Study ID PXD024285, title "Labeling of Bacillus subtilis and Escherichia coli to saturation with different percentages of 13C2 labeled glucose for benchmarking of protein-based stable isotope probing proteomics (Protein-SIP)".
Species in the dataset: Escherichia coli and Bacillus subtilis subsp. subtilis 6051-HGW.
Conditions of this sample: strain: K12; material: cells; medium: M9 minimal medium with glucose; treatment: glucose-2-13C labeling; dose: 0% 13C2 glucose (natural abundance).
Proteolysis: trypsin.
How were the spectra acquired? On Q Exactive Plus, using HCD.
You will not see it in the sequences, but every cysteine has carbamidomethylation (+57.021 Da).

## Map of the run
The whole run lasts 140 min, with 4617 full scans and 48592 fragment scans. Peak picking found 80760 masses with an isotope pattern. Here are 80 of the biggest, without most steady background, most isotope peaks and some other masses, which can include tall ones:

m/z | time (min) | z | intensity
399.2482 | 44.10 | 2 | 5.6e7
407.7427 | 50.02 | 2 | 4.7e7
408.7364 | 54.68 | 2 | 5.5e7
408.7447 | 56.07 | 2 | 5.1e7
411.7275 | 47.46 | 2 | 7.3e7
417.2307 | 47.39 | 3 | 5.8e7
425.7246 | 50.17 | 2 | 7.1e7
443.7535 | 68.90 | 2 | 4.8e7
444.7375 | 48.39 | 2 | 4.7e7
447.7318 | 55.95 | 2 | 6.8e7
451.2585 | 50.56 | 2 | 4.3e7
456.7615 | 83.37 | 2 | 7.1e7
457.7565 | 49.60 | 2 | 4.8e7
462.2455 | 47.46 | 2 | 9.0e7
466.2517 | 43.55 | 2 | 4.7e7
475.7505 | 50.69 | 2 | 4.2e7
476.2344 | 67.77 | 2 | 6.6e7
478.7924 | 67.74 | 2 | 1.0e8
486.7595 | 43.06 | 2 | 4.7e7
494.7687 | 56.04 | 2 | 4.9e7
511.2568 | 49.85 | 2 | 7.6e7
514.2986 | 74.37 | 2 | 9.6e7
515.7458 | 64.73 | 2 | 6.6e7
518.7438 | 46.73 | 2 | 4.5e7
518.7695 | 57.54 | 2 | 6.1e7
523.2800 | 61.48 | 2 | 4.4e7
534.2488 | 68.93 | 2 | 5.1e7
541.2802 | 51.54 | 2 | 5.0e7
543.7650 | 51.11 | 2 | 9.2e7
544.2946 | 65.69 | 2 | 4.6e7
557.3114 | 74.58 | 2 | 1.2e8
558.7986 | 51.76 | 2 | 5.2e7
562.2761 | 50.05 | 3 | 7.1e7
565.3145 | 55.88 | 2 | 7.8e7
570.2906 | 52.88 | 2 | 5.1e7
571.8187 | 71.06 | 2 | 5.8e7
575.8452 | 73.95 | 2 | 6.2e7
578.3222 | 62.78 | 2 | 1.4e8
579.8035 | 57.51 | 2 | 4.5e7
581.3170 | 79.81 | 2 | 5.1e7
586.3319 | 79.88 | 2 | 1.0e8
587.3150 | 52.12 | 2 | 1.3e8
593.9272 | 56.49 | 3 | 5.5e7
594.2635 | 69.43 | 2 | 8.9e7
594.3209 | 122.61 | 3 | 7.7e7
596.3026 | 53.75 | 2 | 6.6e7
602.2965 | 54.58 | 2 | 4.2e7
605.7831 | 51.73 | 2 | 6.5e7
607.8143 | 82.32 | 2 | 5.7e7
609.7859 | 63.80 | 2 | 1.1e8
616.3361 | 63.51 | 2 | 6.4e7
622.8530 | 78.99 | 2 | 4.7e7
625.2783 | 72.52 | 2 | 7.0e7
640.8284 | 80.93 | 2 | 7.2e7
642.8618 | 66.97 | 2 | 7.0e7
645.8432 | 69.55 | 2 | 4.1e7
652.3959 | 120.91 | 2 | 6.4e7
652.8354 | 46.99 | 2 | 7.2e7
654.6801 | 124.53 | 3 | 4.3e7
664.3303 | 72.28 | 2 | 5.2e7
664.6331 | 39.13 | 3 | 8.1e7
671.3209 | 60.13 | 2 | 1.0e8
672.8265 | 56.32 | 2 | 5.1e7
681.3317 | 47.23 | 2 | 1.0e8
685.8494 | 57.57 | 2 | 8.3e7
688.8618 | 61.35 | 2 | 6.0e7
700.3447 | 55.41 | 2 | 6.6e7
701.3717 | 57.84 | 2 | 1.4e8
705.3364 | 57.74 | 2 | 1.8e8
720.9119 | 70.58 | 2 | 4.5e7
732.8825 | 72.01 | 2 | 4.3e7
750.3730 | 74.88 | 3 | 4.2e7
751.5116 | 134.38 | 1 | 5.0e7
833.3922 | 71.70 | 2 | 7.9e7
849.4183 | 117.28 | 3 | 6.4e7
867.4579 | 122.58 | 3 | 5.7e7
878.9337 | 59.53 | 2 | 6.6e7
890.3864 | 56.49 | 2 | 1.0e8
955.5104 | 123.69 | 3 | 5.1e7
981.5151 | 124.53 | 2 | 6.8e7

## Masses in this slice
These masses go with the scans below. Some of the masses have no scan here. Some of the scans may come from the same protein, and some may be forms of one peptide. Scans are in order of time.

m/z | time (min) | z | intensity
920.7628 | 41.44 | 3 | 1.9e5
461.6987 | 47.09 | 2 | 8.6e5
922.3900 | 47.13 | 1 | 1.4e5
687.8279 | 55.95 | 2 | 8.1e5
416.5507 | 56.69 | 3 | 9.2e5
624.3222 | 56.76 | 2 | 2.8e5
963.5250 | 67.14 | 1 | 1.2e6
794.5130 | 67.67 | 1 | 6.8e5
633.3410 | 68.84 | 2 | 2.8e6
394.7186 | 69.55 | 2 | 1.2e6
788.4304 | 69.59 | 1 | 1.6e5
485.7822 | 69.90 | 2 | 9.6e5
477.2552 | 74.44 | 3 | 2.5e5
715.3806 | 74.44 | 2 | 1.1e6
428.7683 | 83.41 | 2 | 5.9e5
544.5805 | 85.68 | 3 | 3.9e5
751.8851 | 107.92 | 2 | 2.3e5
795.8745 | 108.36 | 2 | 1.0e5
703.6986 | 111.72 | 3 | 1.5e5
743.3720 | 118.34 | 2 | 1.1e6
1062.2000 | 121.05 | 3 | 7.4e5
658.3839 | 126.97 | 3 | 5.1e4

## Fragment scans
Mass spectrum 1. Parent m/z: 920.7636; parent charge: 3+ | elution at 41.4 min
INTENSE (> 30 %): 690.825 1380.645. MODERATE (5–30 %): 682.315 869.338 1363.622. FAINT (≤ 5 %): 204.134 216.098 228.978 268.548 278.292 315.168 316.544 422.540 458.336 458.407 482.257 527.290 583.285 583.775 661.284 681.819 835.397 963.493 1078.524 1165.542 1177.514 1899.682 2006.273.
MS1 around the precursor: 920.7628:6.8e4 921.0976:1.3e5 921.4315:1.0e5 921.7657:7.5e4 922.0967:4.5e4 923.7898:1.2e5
Potential peptides: unknown

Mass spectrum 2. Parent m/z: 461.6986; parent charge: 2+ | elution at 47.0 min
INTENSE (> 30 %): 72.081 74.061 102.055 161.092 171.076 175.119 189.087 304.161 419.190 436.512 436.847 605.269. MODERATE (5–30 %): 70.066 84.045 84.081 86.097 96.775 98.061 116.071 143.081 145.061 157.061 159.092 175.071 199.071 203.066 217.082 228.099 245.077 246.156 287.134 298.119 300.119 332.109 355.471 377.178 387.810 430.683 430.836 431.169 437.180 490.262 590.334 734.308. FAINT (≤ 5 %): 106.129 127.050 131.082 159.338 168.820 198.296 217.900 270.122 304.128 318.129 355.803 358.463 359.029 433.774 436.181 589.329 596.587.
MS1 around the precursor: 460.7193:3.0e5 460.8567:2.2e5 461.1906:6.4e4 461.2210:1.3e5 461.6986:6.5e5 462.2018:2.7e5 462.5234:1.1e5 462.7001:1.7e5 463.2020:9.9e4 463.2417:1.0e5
Potential peptides:
#1 TSEWDER (0.99)
From: Phosphoribosylamine--glycine ligase (purD, P15640)
Fragment matches: 74.06 a1, 84.05 Imm-E-H2O, 102.06 Imm-E, 159.09 Imm-W, 161.09 a2, 171.08 b2-H2O, 175.12 y1, 189.09 b2, 199.07 internal-SE-H2O, 217.08 internal-SE, 245.08 internal-DE, 287.13 y2-NH3, 300.12 b3-H2O, 304.16 y2, 318.13 b3, 419.19 y3, 605.27 y4, 734.31 y5
Likely co-fragmented peptide: SDEVLSDR (2+), giving 203.07 b2, 332.11 b3, 377.18 y3, 490.26 y4, 589.33 y5

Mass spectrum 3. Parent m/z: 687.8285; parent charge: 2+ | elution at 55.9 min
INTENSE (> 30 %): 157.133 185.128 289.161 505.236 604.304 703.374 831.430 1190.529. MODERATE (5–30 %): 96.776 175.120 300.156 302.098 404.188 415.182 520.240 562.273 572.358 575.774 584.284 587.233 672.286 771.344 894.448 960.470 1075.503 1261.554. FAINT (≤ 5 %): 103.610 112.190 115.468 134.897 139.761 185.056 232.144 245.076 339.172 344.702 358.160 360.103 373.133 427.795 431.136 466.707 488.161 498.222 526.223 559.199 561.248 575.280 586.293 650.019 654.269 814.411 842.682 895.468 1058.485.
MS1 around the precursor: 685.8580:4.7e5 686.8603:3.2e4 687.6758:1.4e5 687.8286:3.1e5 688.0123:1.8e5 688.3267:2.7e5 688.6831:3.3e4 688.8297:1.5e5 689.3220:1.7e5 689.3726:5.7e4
Potential peptides:
#1 LADDEQVVTN(+0.98)GGR (0.99)
From: Phosphoribosylamine--glycine ligase (purD, P15640)
Fragment matches: 157.13 a2, 175.12 y1, 185.13 b2, 232.14 y2, 245.08 internal-DE, 289.16 y3, 300.16 b3, 302.10 internal-ADD, 360.10 internal-DDE, 373.13 internal-DEQ, 404.19 y4, 415.18 b4, 488.16 internal-DDEQ, 505.24 y5, 586.29 y6-H2O, 604.30 y6, 654.27 b6-H2O, 672.29 b6, 703.37 y7, 771.34 b7, 814.41 y8-NH3, 831.43 y8, 960.47 y9, 1058.49 y10-NH3, 1075.50 y10, 1190.53 y11, 1261.55 y12

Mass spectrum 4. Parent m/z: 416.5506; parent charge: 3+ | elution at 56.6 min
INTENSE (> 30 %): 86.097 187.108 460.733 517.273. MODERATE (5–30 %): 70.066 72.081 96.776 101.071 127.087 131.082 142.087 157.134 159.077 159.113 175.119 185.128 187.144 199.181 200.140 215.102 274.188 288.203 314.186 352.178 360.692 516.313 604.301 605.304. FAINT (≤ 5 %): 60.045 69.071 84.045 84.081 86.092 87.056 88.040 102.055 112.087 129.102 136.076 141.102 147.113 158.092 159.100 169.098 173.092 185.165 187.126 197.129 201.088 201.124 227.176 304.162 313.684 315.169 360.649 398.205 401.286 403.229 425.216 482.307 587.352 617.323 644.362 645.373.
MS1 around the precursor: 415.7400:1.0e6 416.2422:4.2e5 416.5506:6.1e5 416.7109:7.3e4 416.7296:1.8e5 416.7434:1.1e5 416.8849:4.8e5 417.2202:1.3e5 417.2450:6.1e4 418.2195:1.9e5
Potential peptides:
#1 DVIAEPYRER (0.99)
From: Homoserine kinase (thrB, P00547)
Fragment matches: 70.07 Imm-P, 72.08 Imm-V, 84.05 Imm-E-H2O, 86.10 Imm-L/I, 88.04 a1, 102.06 Imm-E, 112.09 Imm-R-NH3, 136.08 Imm-Y, 157.13 internal-IA-CO, 158.09 y1-NH3, 173.09 internal-AE-CO, 175.12 y1, 185.13 internal-IA, 187.11 a2, 201.09 internal-AE, 215.10 b2, 304.16 y2, 352.18 y5-NH3²⁺, 360.69 y5²⁺, 425.22 y6²⁺, 460.73 y7²⁺, 517.27 y8²⁺

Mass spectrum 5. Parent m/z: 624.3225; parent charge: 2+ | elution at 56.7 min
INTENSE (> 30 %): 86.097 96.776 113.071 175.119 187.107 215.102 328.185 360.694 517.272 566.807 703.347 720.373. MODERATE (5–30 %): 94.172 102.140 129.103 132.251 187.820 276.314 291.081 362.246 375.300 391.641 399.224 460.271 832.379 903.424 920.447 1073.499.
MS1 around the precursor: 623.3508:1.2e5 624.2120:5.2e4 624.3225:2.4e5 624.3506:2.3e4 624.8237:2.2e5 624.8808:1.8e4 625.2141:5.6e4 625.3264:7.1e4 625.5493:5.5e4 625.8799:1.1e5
The same neutral mass as scan 4, in a different charge state and at about the same time. Recurring here: scan 4's b2, y1, y5²⁺ and y8²⁺.
Potential peptides:
#1 DVIAEPYRER (0.99)
From: Homoserine kinase (thrB, P00547)
Fragment matches: 86.10 Imm-L/I, 175.12 y1, 187.11 a2, 215.10 b2, 328.19 b3, 360.69 y5²⁺, 399.22 b4, 460.27 y3, 517.27 y8²⁺, 566.81 y9²⁺, 703.35 y5-NH3, 720.37 y5, 832.38 y6-NH3, 903.42 y7-NH3, 920.45 y7

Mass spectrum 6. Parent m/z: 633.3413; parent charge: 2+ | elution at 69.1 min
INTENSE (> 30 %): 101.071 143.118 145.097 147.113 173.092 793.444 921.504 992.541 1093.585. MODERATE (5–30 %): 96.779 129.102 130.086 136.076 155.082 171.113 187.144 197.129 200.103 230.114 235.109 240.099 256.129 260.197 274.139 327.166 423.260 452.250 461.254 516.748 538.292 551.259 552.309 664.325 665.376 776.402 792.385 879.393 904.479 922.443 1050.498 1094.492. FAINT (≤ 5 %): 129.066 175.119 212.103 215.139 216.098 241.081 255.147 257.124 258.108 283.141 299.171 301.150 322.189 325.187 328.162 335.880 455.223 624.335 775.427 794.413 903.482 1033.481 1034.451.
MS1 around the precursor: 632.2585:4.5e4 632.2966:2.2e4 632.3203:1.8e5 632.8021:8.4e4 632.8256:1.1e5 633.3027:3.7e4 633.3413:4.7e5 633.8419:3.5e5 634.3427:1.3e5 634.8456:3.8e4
Potential peptides:
#1 TATAQQLEYLK (0.99)
From: Adenine phosphoribosyltransferase (apt, Q8XD48)
Fragment matches: 101.07 Imm-Q, 129.10 y1-H2O, 130.09 y1-NH3, 136.08 Imm-Y, 145.10 a2, 147.11 y1, 155.08 b2-H2O, 173.09 b2, 200.10 internal-AQ, 256.13 b3-H2O, 257.12 internal-QQ, 260.20 y2, 274.14 b3, 283.14 internal-TAQ-H2O, 301.15 internal-TAQ, 327.17 b4-H2O, 328.16 internal-AQQ, 423.26 y3, 452.25 y7-H2O²⁺, 455.22 b5-H2O, 461.25 y7²⁺, 538.29 y9-H2O²⁺, 624.34 precursor-H2O²⁺, 775.43 y6-H2O, 793.44 y6, 904.48 y7-NH3, 921.50 y7, 992.54 y8, 1093.59 y9

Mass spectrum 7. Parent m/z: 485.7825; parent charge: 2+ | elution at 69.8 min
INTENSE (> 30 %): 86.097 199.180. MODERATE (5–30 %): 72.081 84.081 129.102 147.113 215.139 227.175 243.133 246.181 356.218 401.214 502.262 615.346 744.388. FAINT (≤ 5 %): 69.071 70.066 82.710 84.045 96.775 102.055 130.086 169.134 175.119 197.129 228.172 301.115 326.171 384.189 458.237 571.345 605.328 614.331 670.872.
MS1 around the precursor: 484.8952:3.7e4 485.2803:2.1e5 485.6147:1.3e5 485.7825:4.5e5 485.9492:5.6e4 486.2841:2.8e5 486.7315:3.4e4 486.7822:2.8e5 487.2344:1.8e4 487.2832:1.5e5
Potential peptides:
#1 ILEITPER (0.99)
From: Probable ATP-binding protein YbiT (ybiT, P0A9U5)
Fragment matches: 70.07 Imm-P, 84.05 Imm-E-H2O, 86.10 Imm-L/I, 102.06 Imm-E, 175.12 y1, 197.13 internal-IT-H2O, 199.18 a2, 215.14 internal-IT, 227.18 b2, 243.13 internal-LE, 356.22 b3, 384.19 y3-NH3, 401.21 y3, 502.26 y4, 615.35 y5, 744.39 y6

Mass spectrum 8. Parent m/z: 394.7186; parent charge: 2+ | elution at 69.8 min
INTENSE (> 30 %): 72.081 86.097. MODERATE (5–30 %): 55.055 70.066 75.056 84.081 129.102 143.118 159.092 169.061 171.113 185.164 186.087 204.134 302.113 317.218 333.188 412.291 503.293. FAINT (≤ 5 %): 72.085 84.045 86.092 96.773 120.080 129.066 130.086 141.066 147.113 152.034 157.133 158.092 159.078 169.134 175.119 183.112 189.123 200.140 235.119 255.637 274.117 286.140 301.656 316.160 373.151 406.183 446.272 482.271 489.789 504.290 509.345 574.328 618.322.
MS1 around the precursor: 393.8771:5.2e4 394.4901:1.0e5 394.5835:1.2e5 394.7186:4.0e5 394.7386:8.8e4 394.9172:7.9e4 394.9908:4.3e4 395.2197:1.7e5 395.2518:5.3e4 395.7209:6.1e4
Potential peptides:
#1 VADWLGK (0.99)
From: Homoserine kinase (thrB, P00547)
Fragment matches: 72.08 Imm-V, 84.08 Imm-K-NH3, 86.10 Imm-L/I, 129.10 y1-H2O, 130.09 y1-NH3, 143.12 a2, 147.11 y1, 159.09 Imm-W, 171.11 b2, 204.13 y2, 274.12 internal-DW-CO, 286.14 b3, 302.11 internal-DW, 317.22 y3, 373.15 internal-ADW, 503.29 y4, 618.32 y5

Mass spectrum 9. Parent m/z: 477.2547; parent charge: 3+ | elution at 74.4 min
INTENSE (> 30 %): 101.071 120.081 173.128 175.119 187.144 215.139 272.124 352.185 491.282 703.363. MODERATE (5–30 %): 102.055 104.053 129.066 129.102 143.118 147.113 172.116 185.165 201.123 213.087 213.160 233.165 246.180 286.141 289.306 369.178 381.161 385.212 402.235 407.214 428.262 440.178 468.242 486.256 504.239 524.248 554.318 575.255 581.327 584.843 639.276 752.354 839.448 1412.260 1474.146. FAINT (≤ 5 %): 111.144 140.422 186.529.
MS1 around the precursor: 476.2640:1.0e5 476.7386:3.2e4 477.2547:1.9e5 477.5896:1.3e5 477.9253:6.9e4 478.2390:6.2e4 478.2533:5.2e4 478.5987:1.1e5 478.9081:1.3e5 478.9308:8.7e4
Potential peptides:
#1 TLVGDLQPDSGTVK (0.90)
From: Probable ATP-binding protein YbiT (ybiT, P0A9U5)
Fragment matches: 101.07 Imm-Q, 129.10 y1-H2O, 147.11 y1, 173.13 internal-TV-CO, 185.17 internal-LV-CO, 187.14 a2, 201.12 internal-TV, 213.09 internal-PD, 213.16 internal-LV, 215.14 b2, 246.18 y2, 272.12 internal-VGD, 286.14 internal-GDL, 352.19 y7²⁺, 468.24 b5-H2O, 486.26 b5, 491.28 y5, 581.33 b6-H2O, 703.36 y7

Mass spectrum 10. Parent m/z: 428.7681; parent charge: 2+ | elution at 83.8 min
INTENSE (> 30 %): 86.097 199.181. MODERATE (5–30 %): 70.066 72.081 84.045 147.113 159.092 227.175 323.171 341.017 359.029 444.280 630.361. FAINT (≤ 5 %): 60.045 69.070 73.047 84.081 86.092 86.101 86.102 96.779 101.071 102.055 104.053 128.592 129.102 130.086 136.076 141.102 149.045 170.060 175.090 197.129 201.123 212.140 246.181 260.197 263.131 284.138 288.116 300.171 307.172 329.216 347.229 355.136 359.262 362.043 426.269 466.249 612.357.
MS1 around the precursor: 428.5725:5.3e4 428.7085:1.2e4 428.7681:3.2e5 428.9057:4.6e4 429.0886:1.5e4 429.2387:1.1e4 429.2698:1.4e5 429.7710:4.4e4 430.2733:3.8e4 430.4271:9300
Potential peptides:
#1 IIWPTVK (0.99)
From: Phosphoribosylamine--glycine ligase (purD, P15640)
Fragment matches: 70.07 Imm-P, 72.08 Imm-V, 84.08 Imm-K-NH3, 86.10 Imm-L/I, 129.10 y1-H2O, 130.09 y1-NH3, 147.11 y1, 159.09 Imm-W, 199.18 a2, 201.12 internal-TV, 227.18 b2, 246.18 y2, 284.14 internal-WP, 300.17 internal-IW, 307.17 y5-NH3²⁺, 329.22 y3-H2O, 347.23 y3, 426.27 y4-H2O, 444.28 y4, 630.36 y5

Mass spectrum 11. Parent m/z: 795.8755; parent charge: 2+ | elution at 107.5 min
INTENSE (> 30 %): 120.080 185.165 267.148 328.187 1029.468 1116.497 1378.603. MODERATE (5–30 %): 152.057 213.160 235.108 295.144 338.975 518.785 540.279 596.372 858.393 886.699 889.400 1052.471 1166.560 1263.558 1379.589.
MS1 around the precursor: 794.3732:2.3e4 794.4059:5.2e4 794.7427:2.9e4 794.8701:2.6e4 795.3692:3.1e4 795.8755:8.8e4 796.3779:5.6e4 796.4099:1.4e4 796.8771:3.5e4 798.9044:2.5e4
Potential peptides:
#1 VIDFSGNYEDYLR (0.90)
From: Probable ATP-binding protein YbiT (ybiT, P0A9U5)
Fragment matches: 120.08 Imm-F, 185.17 a2, 213.16 b2, 235.11 internal-FS, 328.19 b3, 858.39 y6, 1029.47 y8, 1116.50 y9, 1263.56 y10, 1378.60 y11

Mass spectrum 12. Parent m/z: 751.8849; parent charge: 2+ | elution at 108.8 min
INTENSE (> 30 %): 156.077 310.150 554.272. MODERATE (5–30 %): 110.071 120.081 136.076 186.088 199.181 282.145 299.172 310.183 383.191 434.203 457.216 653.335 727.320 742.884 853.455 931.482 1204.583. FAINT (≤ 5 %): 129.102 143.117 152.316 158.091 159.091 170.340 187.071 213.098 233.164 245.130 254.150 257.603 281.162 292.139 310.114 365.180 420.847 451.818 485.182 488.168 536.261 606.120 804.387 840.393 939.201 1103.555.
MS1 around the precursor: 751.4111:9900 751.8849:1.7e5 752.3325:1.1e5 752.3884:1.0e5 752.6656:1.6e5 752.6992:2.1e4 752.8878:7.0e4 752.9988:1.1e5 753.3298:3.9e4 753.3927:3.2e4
Potential peptides:
#1 QGITSYSLVPFPGH (0.99)
From: Adenine phosphoribosyltransferase (apt, Q8XD48)
Fragment matches: 110.07 Imm-H, 120.08 Imm-F, 136.08 Imm-Y, 156.08 y1, 158.09 a2, 186.09 b2, 213.10 y2, 245.13 internal-PF, 281.16 b3-H2O, 282.15 b3-NH3, 292.14 y3-H2O, 299.17 b3, 310.15 y3, 383.19 b4-NH3, 457.22 y4, 554.27 y5, 653.34 y6, 742.88 precursor-H2O²⁺, 853.46 y8, 931.48 b9-H2O, 1103.56 y10, 1204.58 y11

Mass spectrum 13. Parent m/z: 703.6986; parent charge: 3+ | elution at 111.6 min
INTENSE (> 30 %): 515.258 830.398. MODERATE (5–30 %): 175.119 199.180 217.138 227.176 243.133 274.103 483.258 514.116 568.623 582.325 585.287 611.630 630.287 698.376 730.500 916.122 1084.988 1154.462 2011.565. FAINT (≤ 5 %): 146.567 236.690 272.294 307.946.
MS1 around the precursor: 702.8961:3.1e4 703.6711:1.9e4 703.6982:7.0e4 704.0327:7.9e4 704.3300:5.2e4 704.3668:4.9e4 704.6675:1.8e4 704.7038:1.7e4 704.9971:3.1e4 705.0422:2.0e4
Potential peptides:
#1 ILGGDLEPTLGNVSLDPNER (0.90)
From: Probable ATP-binding protein YbiT (ybiT, P0A9U5)
Fragment matches: 175.12 y1, 199.18 a2, 227.18 b2, 243.13 internal-LE, 483.26 internal-PTLGN, 515.26 y4, 582.33 internal-PTLGNV, 630.29 y5, 698.38 b7, 830.40 y7

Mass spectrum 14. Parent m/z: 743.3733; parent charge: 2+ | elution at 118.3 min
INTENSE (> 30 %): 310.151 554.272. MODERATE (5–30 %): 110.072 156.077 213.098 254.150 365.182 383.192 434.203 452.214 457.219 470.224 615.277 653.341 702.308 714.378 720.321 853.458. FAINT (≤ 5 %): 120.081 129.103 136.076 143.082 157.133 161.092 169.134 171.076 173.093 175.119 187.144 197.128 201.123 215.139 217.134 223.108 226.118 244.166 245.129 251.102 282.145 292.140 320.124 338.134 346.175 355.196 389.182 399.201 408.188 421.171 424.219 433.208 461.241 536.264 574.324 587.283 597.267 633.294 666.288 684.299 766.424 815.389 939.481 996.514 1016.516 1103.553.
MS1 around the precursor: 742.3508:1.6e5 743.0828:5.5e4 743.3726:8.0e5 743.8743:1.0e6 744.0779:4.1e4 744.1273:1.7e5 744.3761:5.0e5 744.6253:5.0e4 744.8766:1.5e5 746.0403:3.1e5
Relative to scan 12, this peptide measures about 17.02 Da lighter. Recurring here: scan 12's y1, y2, y3, y4, y5, y6, y8 and y10. Moved by the same mass: that scan's b3 to 282.15.
Potential peptides:
#1 (-17.03)-QGITSYSLVPFPGH (0.99)
From: Adenine phosphoribosyltransferase (apt, Q8XD48)
Fragment matches: 110.07 Imm-H, 120.08 Imm-F, 136.08 Imm-Y, 156.08 y1, 169.13 internal-VP-CO, 187.14 internal-IT-CO, 197.13 internal-VP, 201.12 internal-SL, 213.10 y2, 215.14 internal-IT, 217.13 internal-PF-CO, 223.11 internal-SY-CO, 245.13 internal-PF, 251.10 internal-SY, 254.15 a3, 282.15 b3, 292.14 y3-H2O, 310.15 y3, 320.12 internal-SYS-H2O, 338.13 internal-SYS, 355.20 a4, 365.18 b4-H2O, 383.19 b4, 399.20 internal-PFPG, 452.21 b5-H2O, 457.22 y4, 470.22 b5, 554.27 y5, 615.28 b6-H2O, 633.29 b6, 653.34 y6, 702.31 b7-H2O, 720.32 b7, 766.42 y7, 815.39 b8-H2O, 853.46 y8, 1016.52 y9, 1103.55 y10

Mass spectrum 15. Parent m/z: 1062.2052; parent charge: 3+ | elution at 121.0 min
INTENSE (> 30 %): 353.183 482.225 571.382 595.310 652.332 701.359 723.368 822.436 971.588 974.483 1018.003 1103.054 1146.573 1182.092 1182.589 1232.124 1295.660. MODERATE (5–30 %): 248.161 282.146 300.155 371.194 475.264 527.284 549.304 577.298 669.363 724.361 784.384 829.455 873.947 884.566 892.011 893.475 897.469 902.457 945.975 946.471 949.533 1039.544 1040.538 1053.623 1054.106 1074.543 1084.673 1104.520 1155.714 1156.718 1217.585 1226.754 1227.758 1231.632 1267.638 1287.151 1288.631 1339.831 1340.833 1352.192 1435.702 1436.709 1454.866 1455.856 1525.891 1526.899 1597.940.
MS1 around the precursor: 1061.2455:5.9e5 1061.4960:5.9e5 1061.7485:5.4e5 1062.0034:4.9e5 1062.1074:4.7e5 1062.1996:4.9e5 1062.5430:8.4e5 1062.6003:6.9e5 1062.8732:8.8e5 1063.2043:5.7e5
Potential peptides:
#1 (-17.03)-QAVAEIGAVASGISGSGPTLFALCDKPETAQR (0.99)
From: Homoserine kinase (thrB, P00547)
Fragment matches: 282.15 b3, 300.16 internal-VAE, 353.18 b4, 371.19 internal-AVAE, 475.26 y4, 482.23 b5, 577.30 b6-H2O, 595.31 b6, 652.33 b7, 701.36 y6, 723.37 b8, 822.44 b9, 829.46 y7, 873.95 y15²⁺, 893.48 b10, 902.46 y16²⁺, 945.98 y17²⁺, 946.47 y17²⁺ M+1, 974.48 y18²⁺, 1018.00 y19²⁺, 1074.54 y20²⁺, 1103.05 y21²⁺, 1104.52 y9, 1146.57 y22²⁺, 1182.09 y23²⁺, 1182.59 y23²⁺ M+1, 1231.63 y24²⁺, 1232.12 y24²⁺ M+1, 1287.15 y26-NH3²⁺, 1288.63 y11, 1295.66 y26²⁺, 1352.19 y27²⁺, 1435.70 y12, 1436.71 y12 M+1

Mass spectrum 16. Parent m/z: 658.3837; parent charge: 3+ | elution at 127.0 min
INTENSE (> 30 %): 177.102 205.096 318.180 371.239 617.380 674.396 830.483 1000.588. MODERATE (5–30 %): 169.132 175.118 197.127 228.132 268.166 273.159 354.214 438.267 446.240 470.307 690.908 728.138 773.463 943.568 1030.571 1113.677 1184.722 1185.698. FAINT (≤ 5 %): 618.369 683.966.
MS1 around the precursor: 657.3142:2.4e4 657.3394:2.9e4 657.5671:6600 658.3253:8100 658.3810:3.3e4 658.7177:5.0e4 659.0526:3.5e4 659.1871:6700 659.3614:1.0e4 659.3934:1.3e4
Potential peptides:
#1 GFLFGAPVALGLGVGFVPVR (0.99)
From: Adenine phosphoribosyltransferase (apt, Q8XD48)
Fragment matches: 169.13 internal-PV-CO, 175.12 y1, 177.10 a2, 197.13 internal-PV, 205.10 b2, 228.13 internal-GLG, 268.17 internal-APV, 318.18 b3, 354.21 y3-NH3, 371.24 y3, 438.27 internal-PVALG, 470.31 y4, 617.38 y5, 674.40 y6, 773.46 y7, 830.48 y8, 943.57 y9, 1000.59 y10, 1030.57 b11, 1113.68 y11

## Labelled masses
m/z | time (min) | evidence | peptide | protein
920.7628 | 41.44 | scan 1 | unknown | -
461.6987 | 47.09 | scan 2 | TSEWDER | purD
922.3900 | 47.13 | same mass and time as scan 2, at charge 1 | TSEWDER | purD
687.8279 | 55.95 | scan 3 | LADDEQVVTN(+0.98)GGR | purD
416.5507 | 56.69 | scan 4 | DVIAEPYRER | thrB
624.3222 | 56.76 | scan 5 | DVIAEPYRER | thrB
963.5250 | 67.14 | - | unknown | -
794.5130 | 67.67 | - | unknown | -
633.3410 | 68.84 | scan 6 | TATAQQLEYLK | apt
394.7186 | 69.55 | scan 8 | VADWLGK | thrB
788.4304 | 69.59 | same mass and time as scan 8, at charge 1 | VADWLGK | thrB
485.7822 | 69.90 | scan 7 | ILEITPER | ybiT
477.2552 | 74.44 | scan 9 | TLVGDLQPDSGTVK | ybiT
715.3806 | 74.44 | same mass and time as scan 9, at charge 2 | TLVGDLQPDSGTVK | ybiT
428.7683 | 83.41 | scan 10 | IIWPTVK | purD
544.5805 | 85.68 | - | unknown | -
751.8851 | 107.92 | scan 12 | QGITSYSLVPFPGH | apt
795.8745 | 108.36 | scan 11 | VIDFSGNYEDYLR | ybiT
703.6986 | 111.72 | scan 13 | ILGGDLEPTLGNVSLDPNER | ybiT
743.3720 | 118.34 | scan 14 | (-17.03)-QGITSYSLVPFPGH | apt
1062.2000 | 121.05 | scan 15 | (-17.03)-QAVAEIGAVASGISGSGPTLFALCDKPETAQR | thrB
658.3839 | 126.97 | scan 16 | GFLFGAPVALGLGVGFVPVR | apt

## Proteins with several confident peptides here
- Scans 2, 3 and 10: 3 peptides of Phosphoribosylamine--glycine ligase (purD, P15640). These scans cover residues 251-257, 323-329 and 371-383 of its 429 residues.
- Scans 4, 5, 8 and 15: 3 peptides of Homoserine kinase (thrB, P00547). These scans cover residues 228-237 and 247-285 of its 310 residues.
- Scans 6, 12, 14 and 16: 3 peptides of Adenine phosphoribosyltransferase (apt, Q8XD48). These scans cover residues 2-12, 67-86 and 170-183 of its 183 residues.
- Scans 7, 9, 11 and 13: 4 peptides of Probable ATP-binding protein YbiT (ybiT, P0A9U5). These scans cover residues 46-65, 364-377 and 505-525 of its 530 residues.